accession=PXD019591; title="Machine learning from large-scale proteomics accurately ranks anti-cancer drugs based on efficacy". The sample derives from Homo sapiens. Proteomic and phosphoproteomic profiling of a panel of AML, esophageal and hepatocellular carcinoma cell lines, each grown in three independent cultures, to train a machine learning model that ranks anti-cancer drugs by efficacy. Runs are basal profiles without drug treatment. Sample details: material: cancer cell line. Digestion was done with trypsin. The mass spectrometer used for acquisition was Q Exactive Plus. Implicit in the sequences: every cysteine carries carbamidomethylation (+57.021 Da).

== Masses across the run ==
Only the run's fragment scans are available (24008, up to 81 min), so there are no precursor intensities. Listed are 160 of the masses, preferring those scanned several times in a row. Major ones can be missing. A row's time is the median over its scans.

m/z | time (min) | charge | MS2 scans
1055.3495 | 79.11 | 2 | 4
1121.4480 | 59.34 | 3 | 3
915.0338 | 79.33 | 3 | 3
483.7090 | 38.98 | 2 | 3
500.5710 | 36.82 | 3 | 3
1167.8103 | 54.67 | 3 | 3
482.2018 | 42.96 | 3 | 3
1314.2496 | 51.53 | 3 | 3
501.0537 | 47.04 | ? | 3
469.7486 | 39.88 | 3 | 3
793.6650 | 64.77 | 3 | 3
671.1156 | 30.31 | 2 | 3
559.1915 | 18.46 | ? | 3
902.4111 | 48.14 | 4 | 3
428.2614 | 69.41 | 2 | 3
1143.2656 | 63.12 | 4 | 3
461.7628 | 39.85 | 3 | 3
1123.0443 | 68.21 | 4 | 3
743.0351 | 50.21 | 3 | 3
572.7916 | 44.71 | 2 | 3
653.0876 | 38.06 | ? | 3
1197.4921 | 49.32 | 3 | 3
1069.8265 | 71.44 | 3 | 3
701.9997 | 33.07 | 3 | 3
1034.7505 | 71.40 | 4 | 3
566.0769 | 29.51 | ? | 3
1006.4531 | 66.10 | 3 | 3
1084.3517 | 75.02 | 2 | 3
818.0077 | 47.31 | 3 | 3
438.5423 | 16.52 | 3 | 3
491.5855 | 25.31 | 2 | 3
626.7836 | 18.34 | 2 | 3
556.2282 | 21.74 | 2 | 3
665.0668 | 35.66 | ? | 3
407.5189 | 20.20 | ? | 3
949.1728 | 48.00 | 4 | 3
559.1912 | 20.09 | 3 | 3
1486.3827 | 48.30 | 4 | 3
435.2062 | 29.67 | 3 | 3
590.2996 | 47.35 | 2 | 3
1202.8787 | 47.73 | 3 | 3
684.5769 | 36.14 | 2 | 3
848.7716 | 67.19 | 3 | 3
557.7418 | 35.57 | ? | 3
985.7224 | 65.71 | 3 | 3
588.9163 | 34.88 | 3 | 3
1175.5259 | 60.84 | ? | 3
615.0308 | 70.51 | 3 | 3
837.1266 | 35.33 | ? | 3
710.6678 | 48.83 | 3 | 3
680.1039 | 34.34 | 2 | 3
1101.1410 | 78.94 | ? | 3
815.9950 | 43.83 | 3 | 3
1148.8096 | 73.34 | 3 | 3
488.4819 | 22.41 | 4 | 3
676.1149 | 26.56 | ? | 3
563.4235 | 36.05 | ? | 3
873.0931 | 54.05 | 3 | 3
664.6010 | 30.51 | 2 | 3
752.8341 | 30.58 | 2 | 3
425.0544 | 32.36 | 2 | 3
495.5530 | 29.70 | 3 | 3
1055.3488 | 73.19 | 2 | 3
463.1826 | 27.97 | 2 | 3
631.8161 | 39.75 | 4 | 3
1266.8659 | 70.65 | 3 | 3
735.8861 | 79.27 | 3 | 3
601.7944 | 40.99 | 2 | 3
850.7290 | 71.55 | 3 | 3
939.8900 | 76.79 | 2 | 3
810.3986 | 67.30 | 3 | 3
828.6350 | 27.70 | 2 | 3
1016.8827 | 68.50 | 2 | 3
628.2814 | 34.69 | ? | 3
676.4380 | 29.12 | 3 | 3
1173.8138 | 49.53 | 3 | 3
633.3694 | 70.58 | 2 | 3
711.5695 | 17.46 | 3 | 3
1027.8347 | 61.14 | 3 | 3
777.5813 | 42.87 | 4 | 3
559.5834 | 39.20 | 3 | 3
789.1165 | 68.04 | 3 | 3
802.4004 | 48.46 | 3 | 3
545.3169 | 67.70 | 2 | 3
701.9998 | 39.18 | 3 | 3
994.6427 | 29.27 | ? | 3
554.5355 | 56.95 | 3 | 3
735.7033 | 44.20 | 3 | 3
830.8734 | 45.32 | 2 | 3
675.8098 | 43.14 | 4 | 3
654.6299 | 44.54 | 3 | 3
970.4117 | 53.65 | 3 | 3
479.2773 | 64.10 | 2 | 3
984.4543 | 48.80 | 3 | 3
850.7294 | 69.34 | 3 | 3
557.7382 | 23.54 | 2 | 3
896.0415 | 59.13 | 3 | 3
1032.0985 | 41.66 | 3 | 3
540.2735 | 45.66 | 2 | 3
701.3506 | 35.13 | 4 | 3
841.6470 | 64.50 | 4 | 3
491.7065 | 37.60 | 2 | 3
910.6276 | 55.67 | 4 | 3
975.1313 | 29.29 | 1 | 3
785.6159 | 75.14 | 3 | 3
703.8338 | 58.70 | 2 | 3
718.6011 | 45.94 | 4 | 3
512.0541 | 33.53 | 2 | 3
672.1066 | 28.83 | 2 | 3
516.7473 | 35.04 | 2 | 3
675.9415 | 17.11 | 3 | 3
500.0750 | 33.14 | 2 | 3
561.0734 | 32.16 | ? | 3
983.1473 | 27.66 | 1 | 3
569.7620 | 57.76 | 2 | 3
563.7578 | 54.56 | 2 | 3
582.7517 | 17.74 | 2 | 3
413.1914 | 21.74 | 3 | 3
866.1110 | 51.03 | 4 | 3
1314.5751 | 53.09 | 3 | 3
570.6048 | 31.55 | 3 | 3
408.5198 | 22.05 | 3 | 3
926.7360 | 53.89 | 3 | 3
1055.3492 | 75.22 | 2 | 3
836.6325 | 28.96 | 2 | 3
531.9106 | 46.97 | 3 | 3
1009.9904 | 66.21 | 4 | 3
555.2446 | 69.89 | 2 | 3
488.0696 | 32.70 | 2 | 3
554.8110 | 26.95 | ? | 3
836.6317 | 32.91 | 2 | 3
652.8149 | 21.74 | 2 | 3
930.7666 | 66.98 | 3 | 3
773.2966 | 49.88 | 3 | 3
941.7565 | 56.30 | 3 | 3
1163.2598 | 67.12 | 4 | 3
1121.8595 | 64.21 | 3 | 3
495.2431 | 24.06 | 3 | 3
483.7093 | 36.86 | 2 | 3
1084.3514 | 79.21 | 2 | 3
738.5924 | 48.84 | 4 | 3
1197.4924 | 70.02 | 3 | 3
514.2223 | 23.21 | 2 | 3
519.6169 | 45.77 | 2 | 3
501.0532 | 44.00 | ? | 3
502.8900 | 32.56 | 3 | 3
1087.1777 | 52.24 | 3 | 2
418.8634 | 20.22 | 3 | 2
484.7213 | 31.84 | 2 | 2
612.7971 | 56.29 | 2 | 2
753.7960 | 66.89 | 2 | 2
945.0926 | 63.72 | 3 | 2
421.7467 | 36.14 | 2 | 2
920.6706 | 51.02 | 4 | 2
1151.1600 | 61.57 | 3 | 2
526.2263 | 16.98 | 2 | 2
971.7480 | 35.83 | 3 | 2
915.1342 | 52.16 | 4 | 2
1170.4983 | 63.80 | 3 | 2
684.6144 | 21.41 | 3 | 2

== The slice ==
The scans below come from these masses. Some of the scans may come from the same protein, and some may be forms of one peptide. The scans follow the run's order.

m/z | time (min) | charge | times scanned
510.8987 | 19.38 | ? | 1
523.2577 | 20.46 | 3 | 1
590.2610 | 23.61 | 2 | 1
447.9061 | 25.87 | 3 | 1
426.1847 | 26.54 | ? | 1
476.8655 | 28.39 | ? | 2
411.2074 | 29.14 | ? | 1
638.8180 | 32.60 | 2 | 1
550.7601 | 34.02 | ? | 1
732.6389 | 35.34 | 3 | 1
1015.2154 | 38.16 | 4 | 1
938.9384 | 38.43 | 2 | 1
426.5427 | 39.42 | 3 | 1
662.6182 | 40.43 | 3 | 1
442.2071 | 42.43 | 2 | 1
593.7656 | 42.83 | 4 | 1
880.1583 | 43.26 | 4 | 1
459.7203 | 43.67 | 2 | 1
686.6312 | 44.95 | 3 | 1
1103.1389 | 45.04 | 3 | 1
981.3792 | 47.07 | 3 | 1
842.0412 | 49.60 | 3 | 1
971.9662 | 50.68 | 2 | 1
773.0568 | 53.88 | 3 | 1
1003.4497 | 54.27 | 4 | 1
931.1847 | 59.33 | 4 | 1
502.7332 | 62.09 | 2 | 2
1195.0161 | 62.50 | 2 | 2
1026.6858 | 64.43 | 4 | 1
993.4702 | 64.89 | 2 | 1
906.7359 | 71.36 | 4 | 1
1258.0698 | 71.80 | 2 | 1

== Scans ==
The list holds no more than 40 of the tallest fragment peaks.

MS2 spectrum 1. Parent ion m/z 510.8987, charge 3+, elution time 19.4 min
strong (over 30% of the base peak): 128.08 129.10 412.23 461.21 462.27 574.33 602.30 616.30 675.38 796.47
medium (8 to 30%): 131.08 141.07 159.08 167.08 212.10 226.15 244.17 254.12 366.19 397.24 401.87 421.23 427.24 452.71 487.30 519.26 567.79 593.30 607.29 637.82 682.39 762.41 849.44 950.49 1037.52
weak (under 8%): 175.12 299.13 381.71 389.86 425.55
Proposed peptide: ASAS(+79.97)PSTSSTSSRPK [very high]
Labelled peaks: y2 at 244.17, y4 at 487.30, y5 at 574.33, y6 at 675.38, y7 at 762.41, y7++ at 381.71, y8 at 849.44, y9 at 950.49, y10 at 1037.52, y10++ at 519.26, y11++ at 567.79, b2 at 159.08, y2-H2O at 226.15, y12-H3PO4++ at 602.30, y13-H3PO4++ at 637.82, b2-H2O at 141.07, b3-H2O at 212.10, b4-H3PO4 at 299.13, a2 at 131.08

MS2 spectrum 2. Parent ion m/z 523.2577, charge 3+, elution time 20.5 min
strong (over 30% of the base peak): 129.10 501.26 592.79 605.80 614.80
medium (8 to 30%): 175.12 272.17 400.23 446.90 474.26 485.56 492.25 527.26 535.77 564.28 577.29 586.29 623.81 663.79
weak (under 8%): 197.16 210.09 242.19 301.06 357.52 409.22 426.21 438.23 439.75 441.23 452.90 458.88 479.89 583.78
Proposed peptide: LKGTS(+79.97)PSSSSRPQR [high]
Labelled peaks: y1 at 175.12, y3 at 400.23, y7++ at 409.22, y9++ at 501.26, y12++ at 663.79, y13+++ at 485.56, b2 at 242.19, y9-H2O++ at 492.25, y10-H3PO4++ at 535.77, y11-H3PO4++ at 586.29, y12-H3PO4++ at 614.80

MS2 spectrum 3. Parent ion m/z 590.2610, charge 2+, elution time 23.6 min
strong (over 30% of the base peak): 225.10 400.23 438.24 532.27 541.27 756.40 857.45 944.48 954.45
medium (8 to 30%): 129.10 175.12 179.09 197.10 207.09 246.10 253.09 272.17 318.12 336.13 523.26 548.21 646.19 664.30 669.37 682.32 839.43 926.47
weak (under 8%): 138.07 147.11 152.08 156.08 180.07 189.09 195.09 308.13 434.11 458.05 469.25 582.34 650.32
Proposed peptide: HSTSSLS(+79.97)PQR [very high]
Labelled peaks: y1 at 175.12, y3 at 400.23, b2 at 225.10, y4-H3PO4 at 469.25, y5-H3PO4 at 582.34, y6-H3PO4 at 669.37, y7-H3PO4 at 756.40, y8-H3PO4 at 857.45, y9-H3PO4 at 944.48, b2-H2O at 207.09, b3-H2O at 308.13, b7-H3PO4 at 682.32, a2 at 197.10, prec-H3PO4++ at 541.27, ST internal at 189.09

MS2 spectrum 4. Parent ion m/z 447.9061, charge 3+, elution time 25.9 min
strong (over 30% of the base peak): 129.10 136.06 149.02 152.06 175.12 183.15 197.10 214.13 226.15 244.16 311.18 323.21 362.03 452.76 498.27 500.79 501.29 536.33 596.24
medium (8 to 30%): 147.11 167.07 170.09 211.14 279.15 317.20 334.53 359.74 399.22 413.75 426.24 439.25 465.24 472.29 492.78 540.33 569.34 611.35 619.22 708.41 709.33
Proposed peptide: GRPPKPLGGGT(+79.97)PK [very high]
Labelled peaks: y1 at 147.11, y2 at 244.16, y6 at 596.24, y7 at 709.33, b2 at 214.13, b3 at 311.18, b5 at 536.33, b6++ at 317.20, y1-H2O at 129.10, y6-H3PO4 at 498.27, y7-H3PO4 at 611.35, y8-H3PO4 at 708.41, b2-NH3 at 197.10, b11-H3PO4++ at 500.79, PPK internal at 323.21

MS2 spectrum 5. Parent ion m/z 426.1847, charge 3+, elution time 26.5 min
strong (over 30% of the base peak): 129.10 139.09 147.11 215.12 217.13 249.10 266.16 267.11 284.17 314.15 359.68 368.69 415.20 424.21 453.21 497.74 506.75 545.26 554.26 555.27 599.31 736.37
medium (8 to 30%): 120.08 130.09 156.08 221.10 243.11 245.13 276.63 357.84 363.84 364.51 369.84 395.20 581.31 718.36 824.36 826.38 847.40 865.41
Proposed peptide: S(+79.97)PFEHSVEHK [very high]
Labelled peaks: y1 at 147.11, y2 at 284.17, y5 at 599.31, y6 at 736.37, y6++ at 368.69, y7 at 865.41, y8++ at 506.75, y9++ at 555.27, y1-H2O at 129.10, y1-NH3 at 130.09, y2-H2O at 266.16, y3-H2O at 395.20, y5-H2O at 581.31, y6-H2O at 718.36, y6-H2O++ at 359.68, y7-H2O at 847.40, y7-H2O++ at 424.21, y8-H2O++ at 497.74, b3-H3PO4 at 314.15, PF-CO internal at 217.13, PF internal at 245.13, EH internal at 267.11, EHSV internal at 453.21, immonium F at 120.08

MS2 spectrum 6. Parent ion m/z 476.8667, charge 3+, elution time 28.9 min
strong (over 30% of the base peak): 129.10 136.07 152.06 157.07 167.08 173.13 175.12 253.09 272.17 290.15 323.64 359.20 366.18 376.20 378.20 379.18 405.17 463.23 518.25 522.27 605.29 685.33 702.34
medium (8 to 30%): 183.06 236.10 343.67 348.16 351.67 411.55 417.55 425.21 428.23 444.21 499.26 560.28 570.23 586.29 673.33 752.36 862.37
Proposed peptide: SS(+79.97)PSKCPSLDDR [moderate] / S(+79.97)SPSKCPSLDDR [very low] / SSPS(+79.97)KCPSLDDR [very low]
The peaks do not settle the modification site.
Labelled peaks for the first candidate: y1 at 175.12, y2 at 290.15, y3 at 405.17, y4 at 518.25, y5 at 605.29, y6 at 702.34, y6++ at 351.67, y7 at 862.37, b10++ at 570.23, prec-H3PO4+++ at 444.21

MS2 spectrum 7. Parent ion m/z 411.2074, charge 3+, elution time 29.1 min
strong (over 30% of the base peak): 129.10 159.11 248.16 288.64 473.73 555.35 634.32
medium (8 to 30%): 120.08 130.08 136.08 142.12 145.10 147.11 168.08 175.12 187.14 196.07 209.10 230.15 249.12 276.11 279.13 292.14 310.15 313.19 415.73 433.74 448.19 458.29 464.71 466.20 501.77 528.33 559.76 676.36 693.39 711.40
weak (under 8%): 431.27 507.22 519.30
Proposed peptide: ITAHSS(+79.97)PPLTK [high] / ITAHS(+79.97)SPPLTK [very low]
The peaks do not settle the modification site.
Labelled peaks for the first candidate: y1 at 147.11, y2 at 248.16, y4 at 458.29, y5 at 555.35, y8++ at 473.73, y10++ at 559.76, y1-H2O at 129.10, y1-NH3 at 130.08, y2-H2O at 230.15, y7-H3PO4 at 711.40, y8-H2O++ at 464.71, TAH-H2O internal at 292.14, TAH internal at 310.15

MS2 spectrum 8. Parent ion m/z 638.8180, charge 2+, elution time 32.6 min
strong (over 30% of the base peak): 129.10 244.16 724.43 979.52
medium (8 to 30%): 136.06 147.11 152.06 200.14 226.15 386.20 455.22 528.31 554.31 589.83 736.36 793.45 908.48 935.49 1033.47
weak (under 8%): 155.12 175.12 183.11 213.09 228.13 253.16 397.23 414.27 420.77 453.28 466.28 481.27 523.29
Proposed peptide: AKADS(+79.97)PVNGLPK [very high]
Labelled peaks: y1 at 147.11, y2 at 244.16, y4 at 414.27, y5 at 528.31, y7 at 724.43, b2 at 200.14, b4 at 386.20, b10 at 1033.47, y1-H2O at 129.10, y2-H2O at 226.15, y8-H3PO4 at 793.45, y8-H3PO4++ at 397.23, y9-H3PO4 at 908.48, y10-H3PO4 at 979.52, y11-H3PO4++ at 554.31, b2-NH3 at 183.11, b3-H2O at 253.16, b5-H3PO4 at 455.22, b10-H3PO4 at 935.49, prec-H3PO4++ at 589.83, PVNGL internal at 481.27

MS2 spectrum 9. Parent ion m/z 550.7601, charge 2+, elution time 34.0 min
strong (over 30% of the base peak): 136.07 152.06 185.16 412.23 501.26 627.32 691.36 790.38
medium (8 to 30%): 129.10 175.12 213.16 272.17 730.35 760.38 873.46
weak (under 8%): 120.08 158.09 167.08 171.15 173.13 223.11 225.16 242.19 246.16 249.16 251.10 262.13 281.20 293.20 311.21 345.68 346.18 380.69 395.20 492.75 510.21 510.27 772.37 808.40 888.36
Proposed peptide: VIYSQPS(+79.97)AR [high]
Labelled peaks: y1 at 175.12, y2 at 246.16, y4 at 510.21, y7 at 888.36, b2 at 213.16, y1-NH3 at 158.09, y4-H3PO4 at 412.23, y6-H3PO4 at 627.32, y7-H3PO4 at 790.38, a2 at 185.16, YS-CO internal at 223.11, YS internal at 251.10

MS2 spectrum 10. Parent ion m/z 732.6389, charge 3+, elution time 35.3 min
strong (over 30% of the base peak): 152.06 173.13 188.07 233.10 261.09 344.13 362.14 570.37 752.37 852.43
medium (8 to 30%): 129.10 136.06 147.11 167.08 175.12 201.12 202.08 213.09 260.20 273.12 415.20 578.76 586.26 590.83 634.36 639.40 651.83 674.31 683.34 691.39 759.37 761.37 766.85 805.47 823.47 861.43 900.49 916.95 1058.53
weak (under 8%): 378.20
Proposed peptide: METVSNASSSS(+79.97)NPSS(+79.97)PGRIK [very low] / METVSNAS(+79.97)SSSNPSS(+79.97)PGRIK [very low] / METVSNASSS(+79.97)SNPSS(+79.97)PGRIK [very low] / METVSNASS(+79.97)SSNPSS(+79.97)PGRIK [very low]
The peaks do not settle the modification site.
Labelled peaks for the first candidate: y1 at 147.11, y2 at 260.20, y5 at 570.37, b2 at 261.09, b3 at 362.14, y1-H2O at 129.10, y6-H3PO4 at 639.40, y8-H3PO4 at 823.47, b3-H2O at 344.13, a2 at 233.10, SNA internal at 273.12

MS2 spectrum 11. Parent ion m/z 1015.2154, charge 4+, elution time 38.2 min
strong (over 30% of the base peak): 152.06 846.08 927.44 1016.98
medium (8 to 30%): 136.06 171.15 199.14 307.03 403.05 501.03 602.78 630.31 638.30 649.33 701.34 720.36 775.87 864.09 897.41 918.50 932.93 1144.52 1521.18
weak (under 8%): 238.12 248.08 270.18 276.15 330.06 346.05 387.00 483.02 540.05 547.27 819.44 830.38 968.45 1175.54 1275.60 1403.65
Proposed peptide: VVAPVESHVPESNQAQGES(+79.97)PAANEGTTVQHPEAPQEEK [moderate] / VVAPVESHVPES(+79.97)NQAQGESPAANEGTTVQHPEAPQEEK [very low]
The peaks do not settle the modification site.
Labelled peaks for the first candidate: y2 at 276.15, y5 at 630.31, y6 at 701.34, y7 at 830.38, y8 at 927.44, y14++ at 775.87, y16++ at 897.41, y17++ at 932.93, y18++ at 968.45, y19++ at 1016.98, b2 at 199.14, b3 at 270.18, b8 at 819.44, b9 at 918.50, y10-NH3 at 1175.54, y22-H3PO4++ at 1144.52, a2 at 171.15, PVESHV internal at 649.33

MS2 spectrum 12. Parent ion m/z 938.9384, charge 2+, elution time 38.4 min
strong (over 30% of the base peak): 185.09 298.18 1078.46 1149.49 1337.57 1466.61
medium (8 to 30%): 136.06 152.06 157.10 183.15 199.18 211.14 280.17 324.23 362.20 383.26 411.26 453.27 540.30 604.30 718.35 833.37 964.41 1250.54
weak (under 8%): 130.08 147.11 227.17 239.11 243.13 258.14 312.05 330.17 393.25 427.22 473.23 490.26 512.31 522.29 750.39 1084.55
Proposed peptide: SPLIESTANMDNNQSQK [very high]
Labelled peaks: y1 at 147.11, y3 at 362.20, y4 at 490.26, y5 at 604.30, y6 at 718.35, y7 at 833.37, y8 at 964.41, y9 at 1078.46, y10 at 1149.49, y11 at 1250.54, y12 at 1337.57, y13 at 1466.61, b2 at 185.09, b3 at 298.18, b4 at 411.26, b5 at 540.30, y1-NH3 at 130.08, y2-NH3 at 258.14, y4-NH3 at 473.23, b3-H2O at 280.17, b4-H2O at 393.25, b5-H2O at 522.29, a2 at 157.10, a4 at 383.26, a5 at 512.31, PL-CO internal at 183.15, LI-CO internal at 199.18, PL internal at 211.14, LI internal at 227.17, IE internal at 243.13, PLI internal at 324.23, IES internal at 330.17, PLIE internal at 453.27

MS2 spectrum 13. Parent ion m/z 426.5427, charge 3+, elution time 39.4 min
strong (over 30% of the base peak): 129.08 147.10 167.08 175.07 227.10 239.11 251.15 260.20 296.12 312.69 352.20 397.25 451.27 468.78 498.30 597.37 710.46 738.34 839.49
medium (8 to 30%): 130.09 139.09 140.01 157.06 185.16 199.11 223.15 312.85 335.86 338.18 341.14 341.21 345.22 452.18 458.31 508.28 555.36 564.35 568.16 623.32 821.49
Proposed peptide: SSS(+79.97)PELVTHLK [low] / SS(+79.97)SPELVTHLK [very low] / S(+79.97)SSPELVTHLK [very low]
The peaks do not settle the modification site.
Labelled peaks for the first candidate: y2 at 260.20, y3 at 397.25, y4 at 498.30, y5 at 597.37, y6 at 710.46, y7 at 839.49, y8++ at 468.78, y8+++ at 312.85, b2 at 175.07, b5 at 568.16, y1-NH3 at 130.09, y7-H2O at 821.49, b2-H2O at 157.06, b4-H3PO4 at 341.14, VTH internal at 338.18, THL internal at 352.20, LVTH internal at 451.27

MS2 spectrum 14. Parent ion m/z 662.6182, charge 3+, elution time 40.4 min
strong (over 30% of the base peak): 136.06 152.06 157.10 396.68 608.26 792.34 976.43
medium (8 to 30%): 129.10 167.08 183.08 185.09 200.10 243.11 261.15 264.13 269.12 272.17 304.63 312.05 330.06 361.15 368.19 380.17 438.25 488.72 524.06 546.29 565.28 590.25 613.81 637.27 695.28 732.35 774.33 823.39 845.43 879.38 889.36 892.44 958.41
Proposed peptide: AQS(+79.97)VSLEGSAPSPSPMHSH [low] / AQSVSLEGS(+79.97)APSPSPMHSH [very low] / AQSVS(+79.97)LEGSAPSPSPMHSH [very low]
The peaks do not settle the modification site.
Labelled peaks for the first candidate: y3 at 380.17, y5 at 608.26, y5++ at 304.63, y6 at 695.28, y7 at 792.34, y7++ at 396.68, y8 at 879.38, y9 at 976.43, y9++ at 488.72, b2 at 200.10, y5-H2O at 590.25, y7-H2O at 774.33, y9-H2O at 958.41, b2-NH3 at 183.08, b3-H3PO4 at 269.12, b4-H3PO4 at 368.19, b17-H3PO4++ at 823.39, PS-CO internal at 157.10, PS-H2O internal at 167.08, PS internal at 185.09, PSPMHS internal at 637.27

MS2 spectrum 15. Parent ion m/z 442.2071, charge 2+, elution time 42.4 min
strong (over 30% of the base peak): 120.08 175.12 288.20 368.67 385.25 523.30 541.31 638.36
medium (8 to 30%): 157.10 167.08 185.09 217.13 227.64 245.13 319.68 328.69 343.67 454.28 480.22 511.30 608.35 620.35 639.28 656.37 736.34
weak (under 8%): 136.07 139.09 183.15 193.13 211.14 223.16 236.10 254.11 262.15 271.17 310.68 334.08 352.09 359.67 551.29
Proposed peptide: FPSS(+79.97)PLR [very high]
Labelled peaks: y1 at 175.12, y2 at 288.20, y3 at 385.25, y5 at 639.28, y6 at 736.34, y6++ at 368.67, b2 at 245.13, y4-H3PO4 at 454.28, y4-H3PO4++ at 227.64, y5-H3PO4 at 541.31, y6-H3PO4 at 638.36, y6-H3PO4++ at 319.68, y6-H2O++ at 359.67, a2 at 217.13, PS-CO internal at 157.10, PS-H2O internal at 167.08, PL-CO internal at 183.15, PS internal at 185.09, PL internal at 211.14, PSS(+79.97)-H2O internal at 334.08, PSS(+79.97) internal at 352.09, immonium F at 120.08

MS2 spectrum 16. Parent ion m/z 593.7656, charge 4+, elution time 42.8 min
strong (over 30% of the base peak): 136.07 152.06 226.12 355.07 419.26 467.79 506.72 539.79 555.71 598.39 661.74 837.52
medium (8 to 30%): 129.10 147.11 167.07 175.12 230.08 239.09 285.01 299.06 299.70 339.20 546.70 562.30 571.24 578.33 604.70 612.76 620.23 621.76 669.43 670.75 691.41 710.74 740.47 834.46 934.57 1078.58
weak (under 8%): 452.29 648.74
Proposed peptide: KRESES(+79.97)ES(+79.97)DETPPAAPQLIK [very low] / KRES(+79.97)ES(+79.97)ESDETPPAAPQLIK [very low] / KRES(+79.97)ESES(+79.97)DETPPAAPQLIK [very low]
The peaks do not settle the modification site.
Labelled peaks for the first candidate: y1 at 147.11, y5 at 598.39, y5++ at 299.70, y6 at 669.43, y7 at 740.47, y8 at 837.52, y8++ at 419.26, y9 at 934.57, y9++ at 467.79, b9++ at 604.70, y1-H2O at 129.10, b9-H3PO4++ at 555.71, b10-H3PO4++ at 620.23, b11-H3PO4++ at 670.75, b11-H2O++ at 710.74, PQ internal at 226.12, PQL internal at 339.20, PQLI internal at 452.29, PAAPQL internal at 578.33

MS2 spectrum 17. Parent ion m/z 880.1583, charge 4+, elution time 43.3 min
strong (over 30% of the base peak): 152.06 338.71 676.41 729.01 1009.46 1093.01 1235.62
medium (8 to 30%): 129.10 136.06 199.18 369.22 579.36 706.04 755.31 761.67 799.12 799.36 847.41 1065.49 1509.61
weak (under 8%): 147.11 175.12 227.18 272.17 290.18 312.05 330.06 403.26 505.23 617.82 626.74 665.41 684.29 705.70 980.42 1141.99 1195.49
Proposed peptide: no reliable match

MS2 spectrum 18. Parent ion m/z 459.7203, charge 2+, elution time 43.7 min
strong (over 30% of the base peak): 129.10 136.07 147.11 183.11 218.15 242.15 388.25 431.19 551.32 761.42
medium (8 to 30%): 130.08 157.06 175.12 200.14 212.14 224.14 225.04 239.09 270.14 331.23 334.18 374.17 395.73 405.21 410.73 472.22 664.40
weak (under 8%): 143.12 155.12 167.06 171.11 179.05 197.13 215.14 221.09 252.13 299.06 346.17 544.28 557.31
Proposed peptide: SS(+79.97)LYGIAK [moderate] / S(+79.97)SLYGIAK [very low]
The peaks do not settle the modification site.
Labelled peaks for the first candidate: y1 at 147.11, y2 at 218.15, y3 at 331.23, y4 at 388.25, y5 at 551.32, y6 at 664.40, y1-H2O at 129.10, y1-NH3 at 130.08, y2-H2O at 200.14, b2-H3PO4 at 157.06, b3-H3PO4 at 270.14, prec-H3PO4++ at 410.73, GI-CO internal at 143.12, GI internal at 171.11, YG internal at 221.09, GIA internal at 242.15, LYG internal at 334.18, YGIA internal at 405.21, immonium Y at 136.07

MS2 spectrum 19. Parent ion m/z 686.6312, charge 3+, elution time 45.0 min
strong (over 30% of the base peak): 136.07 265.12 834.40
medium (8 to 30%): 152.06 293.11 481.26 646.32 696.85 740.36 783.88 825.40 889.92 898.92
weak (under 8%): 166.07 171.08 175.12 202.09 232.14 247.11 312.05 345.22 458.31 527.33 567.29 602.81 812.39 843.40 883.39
Proposed peptide: YETSSTSAGDRYDS(+79.97)LLGR [very high]
Labelled peaks: y1 at 175.12, y2 at 232.14, y3 at 345.22, y4 at 458.31, y16++ at 883.39, b2 at 293.11, y5-H3PO4 at 527.33, y8-H3PO4++ at 481.26, y10-H3PO4++ at 567.29, y11-H3PO4++ at 602.81, y12-H3PO4++ at 646.32, y13-H3PO4++ at 696.85, y14-H3PO4++ at 740.36, y15-H3PO4++ at 783.88, y16-H3PO4++ at 834.40, y17-H3PO4++ at 898.92, a2 at 265.12, immonium Y at 136.07

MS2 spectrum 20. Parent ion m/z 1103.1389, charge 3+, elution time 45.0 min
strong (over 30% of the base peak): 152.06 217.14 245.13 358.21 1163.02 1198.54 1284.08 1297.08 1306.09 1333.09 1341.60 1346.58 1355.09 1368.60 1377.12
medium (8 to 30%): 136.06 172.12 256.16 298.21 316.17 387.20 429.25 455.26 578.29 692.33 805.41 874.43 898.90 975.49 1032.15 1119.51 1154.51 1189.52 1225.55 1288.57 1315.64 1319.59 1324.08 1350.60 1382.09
Proposed peptide: MLLAAGSAASGNNHRDDDTAS(+79.97)VTS(+79.97)LNSSATGR [low] / MLLAAGSAASGNNHRDDDT(+79.97)ASVTS(+79.97)LNSSATGR [very low] / MLLAAGSAASGNNHRDDDTASVT(+79.97)S(+79.97)LNSSATGR [very low]
The peaks do not settle the modification site.
Labelled peaks for the first candidate: y6 at 578.29, y7 at 692.33, y8 at 805.41, b2 at 245.13, b3 at 358.21, b4 at 429.25, b18++ at 898.90, y9-H3PO4 at 874.43, y10-H3PO4 at 975.49, y11-H2O at 1154.51, b23-H3PO4++ at 1119.51, a2 at 217.14, LAA internal at 256.16, LLA internal at 298.21

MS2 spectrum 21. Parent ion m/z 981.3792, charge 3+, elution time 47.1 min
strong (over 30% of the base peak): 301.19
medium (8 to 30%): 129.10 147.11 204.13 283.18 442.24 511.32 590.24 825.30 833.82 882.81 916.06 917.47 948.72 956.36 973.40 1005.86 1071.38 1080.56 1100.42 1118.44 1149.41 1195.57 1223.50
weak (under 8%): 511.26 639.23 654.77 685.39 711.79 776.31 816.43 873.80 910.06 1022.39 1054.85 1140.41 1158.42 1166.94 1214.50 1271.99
Proposed peptide: GRLDS(+79.97)SEMDHS(+79.97)ENEDYTMSSPLPGK [moderate] / GRLDSS(+79.97)EMDHS(+79.97)ENEDYTMSSPLPGK [very low]
The peaks do not settle the modification site.
Labelled peaks for the first candidate: y1 at 147.11, y2 at 204.13, y3 at 301.19, y5 at 511.32, y7 at 685.39, y8 at 816.43, y9 at 917.47, y11 at 1195.57, b4 at 442.24, b9 at 1071.38, y1-H2O at 129.10, y3-H2O at 283.18, b5-H3PO4 at 511.26, b9-H3PO4 at 973.40, b11-H3PO4++ at 639.23, b15-H3PO4++ at 882.81, b17-H2O++ at 1054.85, prec-H3PO4+++ at 948.72

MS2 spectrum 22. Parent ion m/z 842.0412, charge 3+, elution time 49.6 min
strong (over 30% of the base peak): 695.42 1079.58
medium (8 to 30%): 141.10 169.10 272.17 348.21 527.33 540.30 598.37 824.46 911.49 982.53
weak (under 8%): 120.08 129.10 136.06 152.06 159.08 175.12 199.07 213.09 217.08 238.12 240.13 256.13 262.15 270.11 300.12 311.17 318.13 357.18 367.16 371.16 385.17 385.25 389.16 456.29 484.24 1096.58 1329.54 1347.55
Proposed peptide: ASETLSGTGS(+79.97)EEDTPASEPAAALPR [very low] / ASETLS(+79.97)GTGSEEDTPASEPAAALPR [very low] / ASETLSGTGSEEDT(+79.97)PASEPAAALPR [very low] / ASETLSGT(+79.97)GSEEDTPASEPAAALPR [very low]
The peaks do not settle the modification site.
Labelled peaks for the first candidate: y1 at 175.12, y2 at 272.17, y3 at 385.25, y4 at 456.29, y5 at 527.33, y6 at 598.37, y7 at 695.42, y7++ at 348.21, y8 at 824.46, y9 at 911.49, y10 at 982.53, y11 at 1079.58, y11++ at 540.30, b2 at 159.08, b4 at 389.16, b3-H2O at 270.11, b4-H2O at 371.16, b5-H2O at 484.24, b14-H3PO4 at 1347.55, PA-CO internal at 141.10, PA internal at 169.10, SE-H2O internal at 199.07, SE internal at 217.08, PAS-H2O internal at 238.12, PAA internal at 240.13, PAS internal at 256.13, SET-H2O internal at 300.12, PAAA internal at 311.17, SET internal at 318.13, TPAS internal at 357.18, DTPA internal at 385.17

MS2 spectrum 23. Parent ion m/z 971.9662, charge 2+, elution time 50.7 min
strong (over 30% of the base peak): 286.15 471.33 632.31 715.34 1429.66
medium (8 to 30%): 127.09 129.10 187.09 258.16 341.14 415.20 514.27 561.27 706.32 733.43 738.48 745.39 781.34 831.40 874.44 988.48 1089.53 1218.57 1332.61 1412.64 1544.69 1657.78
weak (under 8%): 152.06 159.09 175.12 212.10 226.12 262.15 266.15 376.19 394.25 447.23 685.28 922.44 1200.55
Proposed peptide: VWLDPNETNEIANANSR [very high]
Labelled peaks: y1 at 175.12, y2 at 262.15, y3 at 376.19, y4 at 447.23, y5 at 561.27, y6 at 632.31, y7 at 745.39, y8 at 874.44, y9 at 988.48, y10 at 1089.53, y11 at 1218.57, y12 at 1332.61, y13 at 1429.66, y13++ at 715.34, y14 at 1544.69, y15 at 1657.78, y16++ at 922.44, b2 at 286.15, b4 at 514.27, y11-H2O at 1200.55, y13-NH3 at 1412.64, y13-H2O++ at 706.32, a2 at 258.16, PN internal at 212.10, PNE internal at 341.14, WLD internal at 415.20, PNETNE internal at 685.28, immonium W at 159.09

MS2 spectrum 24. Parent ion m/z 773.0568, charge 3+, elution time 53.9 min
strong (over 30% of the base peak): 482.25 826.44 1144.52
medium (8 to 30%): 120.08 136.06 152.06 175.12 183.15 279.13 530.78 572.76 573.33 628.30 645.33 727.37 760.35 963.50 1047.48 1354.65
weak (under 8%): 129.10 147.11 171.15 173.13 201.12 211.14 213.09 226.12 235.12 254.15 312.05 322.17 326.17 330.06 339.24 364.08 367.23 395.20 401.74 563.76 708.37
Proposed peptide: (+42.01)-TSIHFVVHPLPGTEDQLNDR [very high]
Labelled peaks: y1 at 175.12, y5 at 645.33, y6 at 760.35, y9 at 1047.48, y10 at 1144.52, y10++ at 572.76, y12 at 1354.65, b5 at 628.30, b6 at 727.37, b7 at 826.44, b8 at 963.50, b8++ at 482.25, b9++ at 530.78, y10-H2O++ at 563.76, b2-H2O at 213.09, b3-H2O at 326.17, SI-CO internal at 173.13, PL-CO internal at 183.15, SI internal at 201.12, PL internal at 211.14, HP internal at 235.12, immonium F at 120.08

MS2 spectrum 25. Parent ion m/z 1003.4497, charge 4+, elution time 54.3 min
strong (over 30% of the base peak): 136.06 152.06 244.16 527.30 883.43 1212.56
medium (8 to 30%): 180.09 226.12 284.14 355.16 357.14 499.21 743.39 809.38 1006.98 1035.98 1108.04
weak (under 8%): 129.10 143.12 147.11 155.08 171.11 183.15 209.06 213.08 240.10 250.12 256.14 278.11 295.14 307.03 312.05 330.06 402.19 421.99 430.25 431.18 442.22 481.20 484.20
Proposed peptide: GLSGSDPTLNYNSLS(+79.97)PQEGPPNHSTSQGPQPGSDPWPK [very low] / GLSGSDPTLNYNS(+79.97)LSPQEGPPNHSTSQGPQPGSDPWPK [very low] / GLSGS(+79.97)DPTLNYNSLSPQEGPPNHSTSQGPQPGSDPWPK [very low] / GLSGSDPTLNY(+79.97)NSLSPQEGPPNHSTSQGPQPGSDPWPK [very low]
The peaks do not settle the modification site.
Labelled peaks for the first candidate: y1 at 147.11, y2 at 244.16, y3 at 430.25, y4 at 527.30, y8 at 883.43, y8++ at 442.22, y20++ at 1035.98, b2 at 171.11, y1-H2O at 129.10, b6-H2O at 499.21, a2 at 143.12, GP internal at 155.08, DP internal at 213.08, PQ internal at 226.12, NY-CO internal at 250.12, PW-CO internal at 256.14, NY internal at 278.11, PW internal at 284.14, PQE internal at 355.16, GSDP internal at 357.14

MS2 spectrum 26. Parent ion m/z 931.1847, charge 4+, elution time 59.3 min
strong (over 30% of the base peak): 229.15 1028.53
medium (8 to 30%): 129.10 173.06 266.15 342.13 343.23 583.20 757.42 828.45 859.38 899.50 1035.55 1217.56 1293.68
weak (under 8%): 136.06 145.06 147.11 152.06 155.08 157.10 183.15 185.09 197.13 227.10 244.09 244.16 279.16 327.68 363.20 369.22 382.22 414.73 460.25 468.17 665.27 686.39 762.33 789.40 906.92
Proposed peptide: KTAATAAAAAAEPPAPPPPPPPEEDPEQDS(+79.97)GPEDLPL [low]
Labelled peaks: y2 at 229.15, b8 at 686.39, b9 at 757.42, b10 at 828.45, b10++ at 414.73, b12 at 1028.53, b15 at 1293.68, GP internal at 155.08, EP internal at 227.10, QD internal at 244.09, PPA internal at 266.15, EDP internal at 342.13, PPAP internal at 363.20, PPAPP internal at 460.25

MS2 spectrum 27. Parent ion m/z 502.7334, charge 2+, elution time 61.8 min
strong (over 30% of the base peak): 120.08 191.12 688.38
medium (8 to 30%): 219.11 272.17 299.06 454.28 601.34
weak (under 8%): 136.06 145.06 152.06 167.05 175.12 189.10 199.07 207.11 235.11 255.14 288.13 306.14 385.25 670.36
Proposed peptide: AFSFS(+79.97)LPR [very high]
Labelled peaks: y1 at 175.12, y2 at 272.17, y3 at 385.25, b2 at 219.11, b3 at 306.14, y2-NH3 at 255.14, y4-H3PO4 at 454.28, y5-H3PO4 at 601.34, y6-H3PO4 at 688.38, b3-H2O at 288.13, a2 at 191.12, FS-CO internal at 207.11, FS internal at 235.11, immonium F at 120.08

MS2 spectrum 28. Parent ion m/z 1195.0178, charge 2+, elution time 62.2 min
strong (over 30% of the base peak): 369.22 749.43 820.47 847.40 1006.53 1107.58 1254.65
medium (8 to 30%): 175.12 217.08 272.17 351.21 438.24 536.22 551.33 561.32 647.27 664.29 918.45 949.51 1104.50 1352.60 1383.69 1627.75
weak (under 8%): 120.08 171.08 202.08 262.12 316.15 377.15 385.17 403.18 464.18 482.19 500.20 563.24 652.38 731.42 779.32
Proposed peptide: TDVSNFDEEFTGEAPTLS(+79.97)PPR [very high]
Labelled peaks: y1 at 175.12, y2 at 272.17, y3 at 369.22, y4 at 536.22, y7 at 847.40, y8 at 918.45, y10 at 1104.50, b2 at 217.08, b3 at 316.15, b4 at 403.18, b6 at 664.29, b7 at 779.32, y3-H2O at 351.21, y4-H3PO4 at 438.24, y5-H3PO4 at 551.33, y6-H3PO4 at 652.38, y7-H3PO4 at 749.43, y8-H3PO4 at 820.47, y9-H3PO4 at 949.51, y10-H3PO4 at 1006.53, y11-H3PO4 at 1107.58, y12-H3PO4 at 1254.65, y13-H3PO4 at 1383.69, y15-H3PO4 at 1627.75, b4-H2O at 385.17, b5-NH3 at 500.20, b6-NH3 at 647.27, SN internal at 202.08, NF internal at 262.12, NFD internal at 377.15, SNFD internal at 464.18, immonium F at 120.08

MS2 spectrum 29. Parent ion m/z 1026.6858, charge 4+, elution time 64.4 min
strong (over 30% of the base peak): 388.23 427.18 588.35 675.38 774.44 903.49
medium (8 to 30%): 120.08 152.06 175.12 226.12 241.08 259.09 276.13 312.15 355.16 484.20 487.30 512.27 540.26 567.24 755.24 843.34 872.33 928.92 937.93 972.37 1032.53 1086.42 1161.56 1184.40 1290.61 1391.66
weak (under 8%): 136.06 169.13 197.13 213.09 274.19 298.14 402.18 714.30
Proposed peptide: ENDS(+79.97)SEEVDVFQGSSPVDDIPQEETEEEEVSTVNVR [very low] / ENDSS(+79.97)EEVDVFQGSSPVDDIPQEETEEEEVSTVNVR [very low] / ENDSSEEVDVFQGSS(+79.97)PVDDIPQEETEEEEVSTVNVR [very low] / ENDSSEEVDVFQGS(+79.97)SPVDDIPQEETEEEEVSTVNVR [very low]
The peaks do not settle the modification site.
Labelled peaks for the first candidate: y1 at 175.12, y2 at 274.19, y3 at 388.23, y4 at 487.30, y5 at 588.35, y6 at 675.38, y7 at 774.44, y8 at 903.49, y9 at 1032.53, y10 at 1161.56, y11 at 1290.61, y12 at 1391.66, y16++ at 937.93, b10 at 1184.40, y16-H2O++ at 928.92, b8-H3PO4 at 872.33, b10-H3PO4 at 1086.42, PV-CO internal at 169.13, PV internal at 197.13, PQ internal at 226.12, EE-H2O internal at 241.08, EE internal at 259.09, FQ internal at 276.13, PVD internal at 312.15, PQE internal at 355.16, PVDD internal at 427.18, PQEE internal at 484.20, PVDDI internal at 540.26, PQEETE internal at 714.30, immonium F at 120.08

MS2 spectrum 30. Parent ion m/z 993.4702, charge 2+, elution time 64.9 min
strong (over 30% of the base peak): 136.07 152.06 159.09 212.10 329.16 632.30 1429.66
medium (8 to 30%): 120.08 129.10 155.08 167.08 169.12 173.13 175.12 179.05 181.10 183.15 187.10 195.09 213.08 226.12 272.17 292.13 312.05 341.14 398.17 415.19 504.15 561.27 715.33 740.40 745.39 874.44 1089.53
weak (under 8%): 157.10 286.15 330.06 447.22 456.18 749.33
Against scan 23, this peptide measures about 43.01 Da heavier. The peaks in common include scan 23's y4, y5, y6, y7, y8, y10, y13 and y13++. Shifted by that mass: scan 23's b2 to 329.16.
Proposed peptide: (+43.01)-VWLDPNETNEIANANSR [high]
Labelled peaks: y1 at 175.12, y4 at 447.22, y5 at 561.27, y6 at 632.30, y7 at 745.39, y8 at 874.44, y10 at 1089.53, y13 at 1429.66, y13++ at 715.33, b2 at 329.16, PN internal at 212.10, DP internal at 213.08, PNE internal at 341.14, WLD internal at 415.19, immonium W at 159.09

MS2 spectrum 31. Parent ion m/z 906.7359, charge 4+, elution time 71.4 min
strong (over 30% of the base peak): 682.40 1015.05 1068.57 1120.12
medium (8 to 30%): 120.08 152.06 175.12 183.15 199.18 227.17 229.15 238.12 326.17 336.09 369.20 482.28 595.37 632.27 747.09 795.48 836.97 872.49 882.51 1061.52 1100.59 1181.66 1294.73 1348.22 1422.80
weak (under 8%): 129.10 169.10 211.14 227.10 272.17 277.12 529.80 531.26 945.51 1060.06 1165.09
Proposed peptide: LLPAS(+79.97)PAKAPETEPIDVAAHLQLLGESLSLIGHR [very high]
Labelled peaks: y1 at 175.12, y3 at 369.20, y4 at 482.28, y5 at 595.37, y6 at 682.40, y7 at 795.48, y8 at 882.51, y10 at 1068.57, y11 at 1181.66, y12 at 1294.73, y13 at 1422.80, y15++ at 836.97, y16++ at 872.49, y19++ at 1015.05, y21++ at 1120.12, y21+++ at 747.09, y25++ at 1348.22, b2 at 227.17, a2 at 199.18, PA internal at 169.10, LP-CO internal at 183.15, LP internal at 211.14, PE internal at 227.10, PID internal at 326.17, PAS(+79.97) internal at 336.09, PAS(+79.97)PAK internal at 632.27

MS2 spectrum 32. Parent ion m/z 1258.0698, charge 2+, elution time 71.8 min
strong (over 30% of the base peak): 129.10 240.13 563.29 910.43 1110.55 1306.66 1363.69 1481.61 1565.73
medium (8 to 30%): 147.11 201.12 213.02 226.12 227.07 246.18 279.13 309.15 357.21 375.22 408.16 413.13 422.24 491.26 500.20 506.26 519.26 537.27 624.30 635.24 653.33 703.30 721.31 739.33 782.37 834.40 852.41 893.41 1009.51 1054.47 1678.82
Proposed peptide: (-17.03)-QKS(+79.97)LDSDLSDGPVTVQEFMEVK [very high]
Labelled peaks: y1 at 147.11, y2 at 246.18, y3 at 375.22, y4 at 506.26, y5 at 653.33, y6 at 782.37, y7 at 910.43, y8 at 1009.51, y9 at 1110.55, y11 at 1306.66, y12 at 1363.69, y14 at 1565.73, y15 at 1678.82, b2 at 240.13, b5 at 635.24, b13++ at 703.30, y1-H2O at 129.10, y3-H2O at 357.21, y7-NH3 at 893.41, b3-H3PO4 at 309.15, b4-H3PO4 at 422.24, b5-H3PO4 at 537.27, b6-H3PO4 at 624.30, b7-H3PO4 at 739.33, b8-H3PO4 at 852.41, b10-H3PO4 at 1054.47, LS internal at 201.12, EFM internal at 408.16

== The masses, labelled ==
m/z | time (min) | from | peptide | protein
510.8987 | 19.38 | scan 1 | ASAS(+79.97)PSTSSTSSRPK | PHACTR2
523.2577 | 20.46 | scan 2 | LKGTS(+79.97)PSSSSRPQR | NUP93
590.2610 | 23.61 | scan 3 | HSTSSLS(+79.97)PQR | KMT2A
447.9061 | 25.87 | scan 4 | GRPPKPLGGGT(+79.97)PK | PDS5B
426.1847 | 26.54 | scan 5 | S(+79.97)PFEHSVEHK | CHD1
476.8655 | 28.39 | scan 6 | SS(+79.97)PSKCPSLDDR (site uncertain) | BRCA1
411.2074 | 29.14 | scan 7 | ITAHSS(+79.97)PPLTK (site uncertain) | JMJD1C
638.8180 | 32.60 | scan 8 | AKADS(+79.97)PVNGLPK | CCNL2
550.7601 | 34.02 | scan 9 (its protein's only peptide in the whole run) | VIYSQPS(+79.97)AR | F11R (rests on one peptide)
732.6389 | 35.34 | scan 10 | METVSNASSSS(+79.97)NPSS(+79.97)PGRIK (only a guess) | PDS5B, if the peptide is right
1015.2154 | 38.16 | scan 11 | VVAPVESHVPESNQAQGES(+79.97)PAANEGTTVQHPEAPQEEK (site uncertain) | SPEN
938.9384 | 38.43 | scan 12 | SPLIESTANMDNNQSQK | PPP1R12A
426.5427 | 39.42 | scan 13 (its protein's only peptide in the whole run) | SSS(+79.97)PELVTHLK (site uncertain) | ARHGAP1 (rests on one peptide)
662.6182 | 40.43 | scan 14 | AQS(+79.97)VSLEGSAPSPSPMHSH (site uncertain) | RASGRP2
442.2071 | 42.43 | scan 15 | FPSS(+79.97)PLR | RB1
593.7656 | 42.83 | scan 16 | KRESES(+79.97)ES(+79.97)DETPPAAPQLIK (site uncertain) | DKC1
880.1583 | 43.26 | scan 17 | unassigned | -
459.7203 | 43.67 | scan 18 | SS(+79.97)LYGIAK (site uncertain) | DENND4C
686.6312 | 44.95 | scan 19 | YETSSTSAGDRYDS(+79.97)LLGR | PPP1R12A
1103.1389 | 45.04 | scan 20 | MLLAAGSAASGNNHRDDDTAS(+79.97)VTS(+79.97)LNSSATGR (site uncertain) | TAF1
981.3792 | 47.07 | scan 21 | GRLDS(+79.97)SEMDHS(+79.97)ENEDYTMSSPLPGK (site uncertain) | PDS5B
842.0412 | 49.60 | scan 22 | ASETLSGTGS(+79.97)EEDTPASEPAAALPR (site uncertain) | TTBK1
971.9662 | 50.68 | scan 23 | VWLDPNETNEIANANSR | RPL19
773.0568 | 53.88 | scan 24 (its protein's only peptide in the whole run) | (+42.01)-TSIHFVVHPLPGTEDQLNDR | UBR5 (rests on one peptide)
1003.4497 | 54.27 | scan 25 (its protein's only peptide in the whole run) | GLSGSDPTLNYNSLS(+79.97)PQEGPPNHSTSQGPQPGSDPWPK (only a guess) | PIK3C2B, if the peptide is right (rests on one peptide)
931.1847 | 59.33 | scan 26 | KTAATAAAAAAEPPAPPPPPPPEEDPEQDS(+79.97)GPEDLPL (uncertain) | RB1, if the peptide is right
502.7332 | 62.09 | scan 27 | AFSFS(+79.97)LPR | RASGRP2
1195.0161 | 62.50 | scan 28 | TDVSNFDEEFTGEAPTLS(+79.97)PPR | PKN1
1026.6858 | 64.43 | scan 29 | ENDS(+79.97)SEEVDVFQGSSPVDDIPQEETEEEEVSTVNVR (site uncertain) | PDS5B
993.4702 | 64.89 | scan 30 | (+43.01)-VWLDPNETNEIANANSR | RPL19
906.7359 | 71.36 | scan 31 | LLPAS(+79.97)PAKAPETEPIDVAAHLQLLGESLSLIGHR | HMGXB4
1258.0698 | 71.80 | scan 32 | (-17.03)-QKS(+79.97)LDSDLSDGPVTVQEFMEVK | GIT2

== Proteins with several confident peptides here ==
- Scans 4, 21 and 29: 3 peptides of Sister chromatid cohesion protein PDS5 homolog B (PDS5B, Q9NTI5). These scans cover residues 1172-1196, 1291-1303 and 1403-1438 of its 1447 residues. Scan 10 may belong here too.
- Scans 12 and 19: 2 peptides of Protein phosphatase 1 regulatory subunit 12A (PPP1R12A, O14974). These scans cover residues 299-315 and 890-907 of its 1030 residues.
- Scans 14 and 27: 2 peptides of RAS guanyl-releasing protein 2 (RASGRP2, Q7LDG7). These scans cover residues 552-570 and 574-581 of its 609 residues.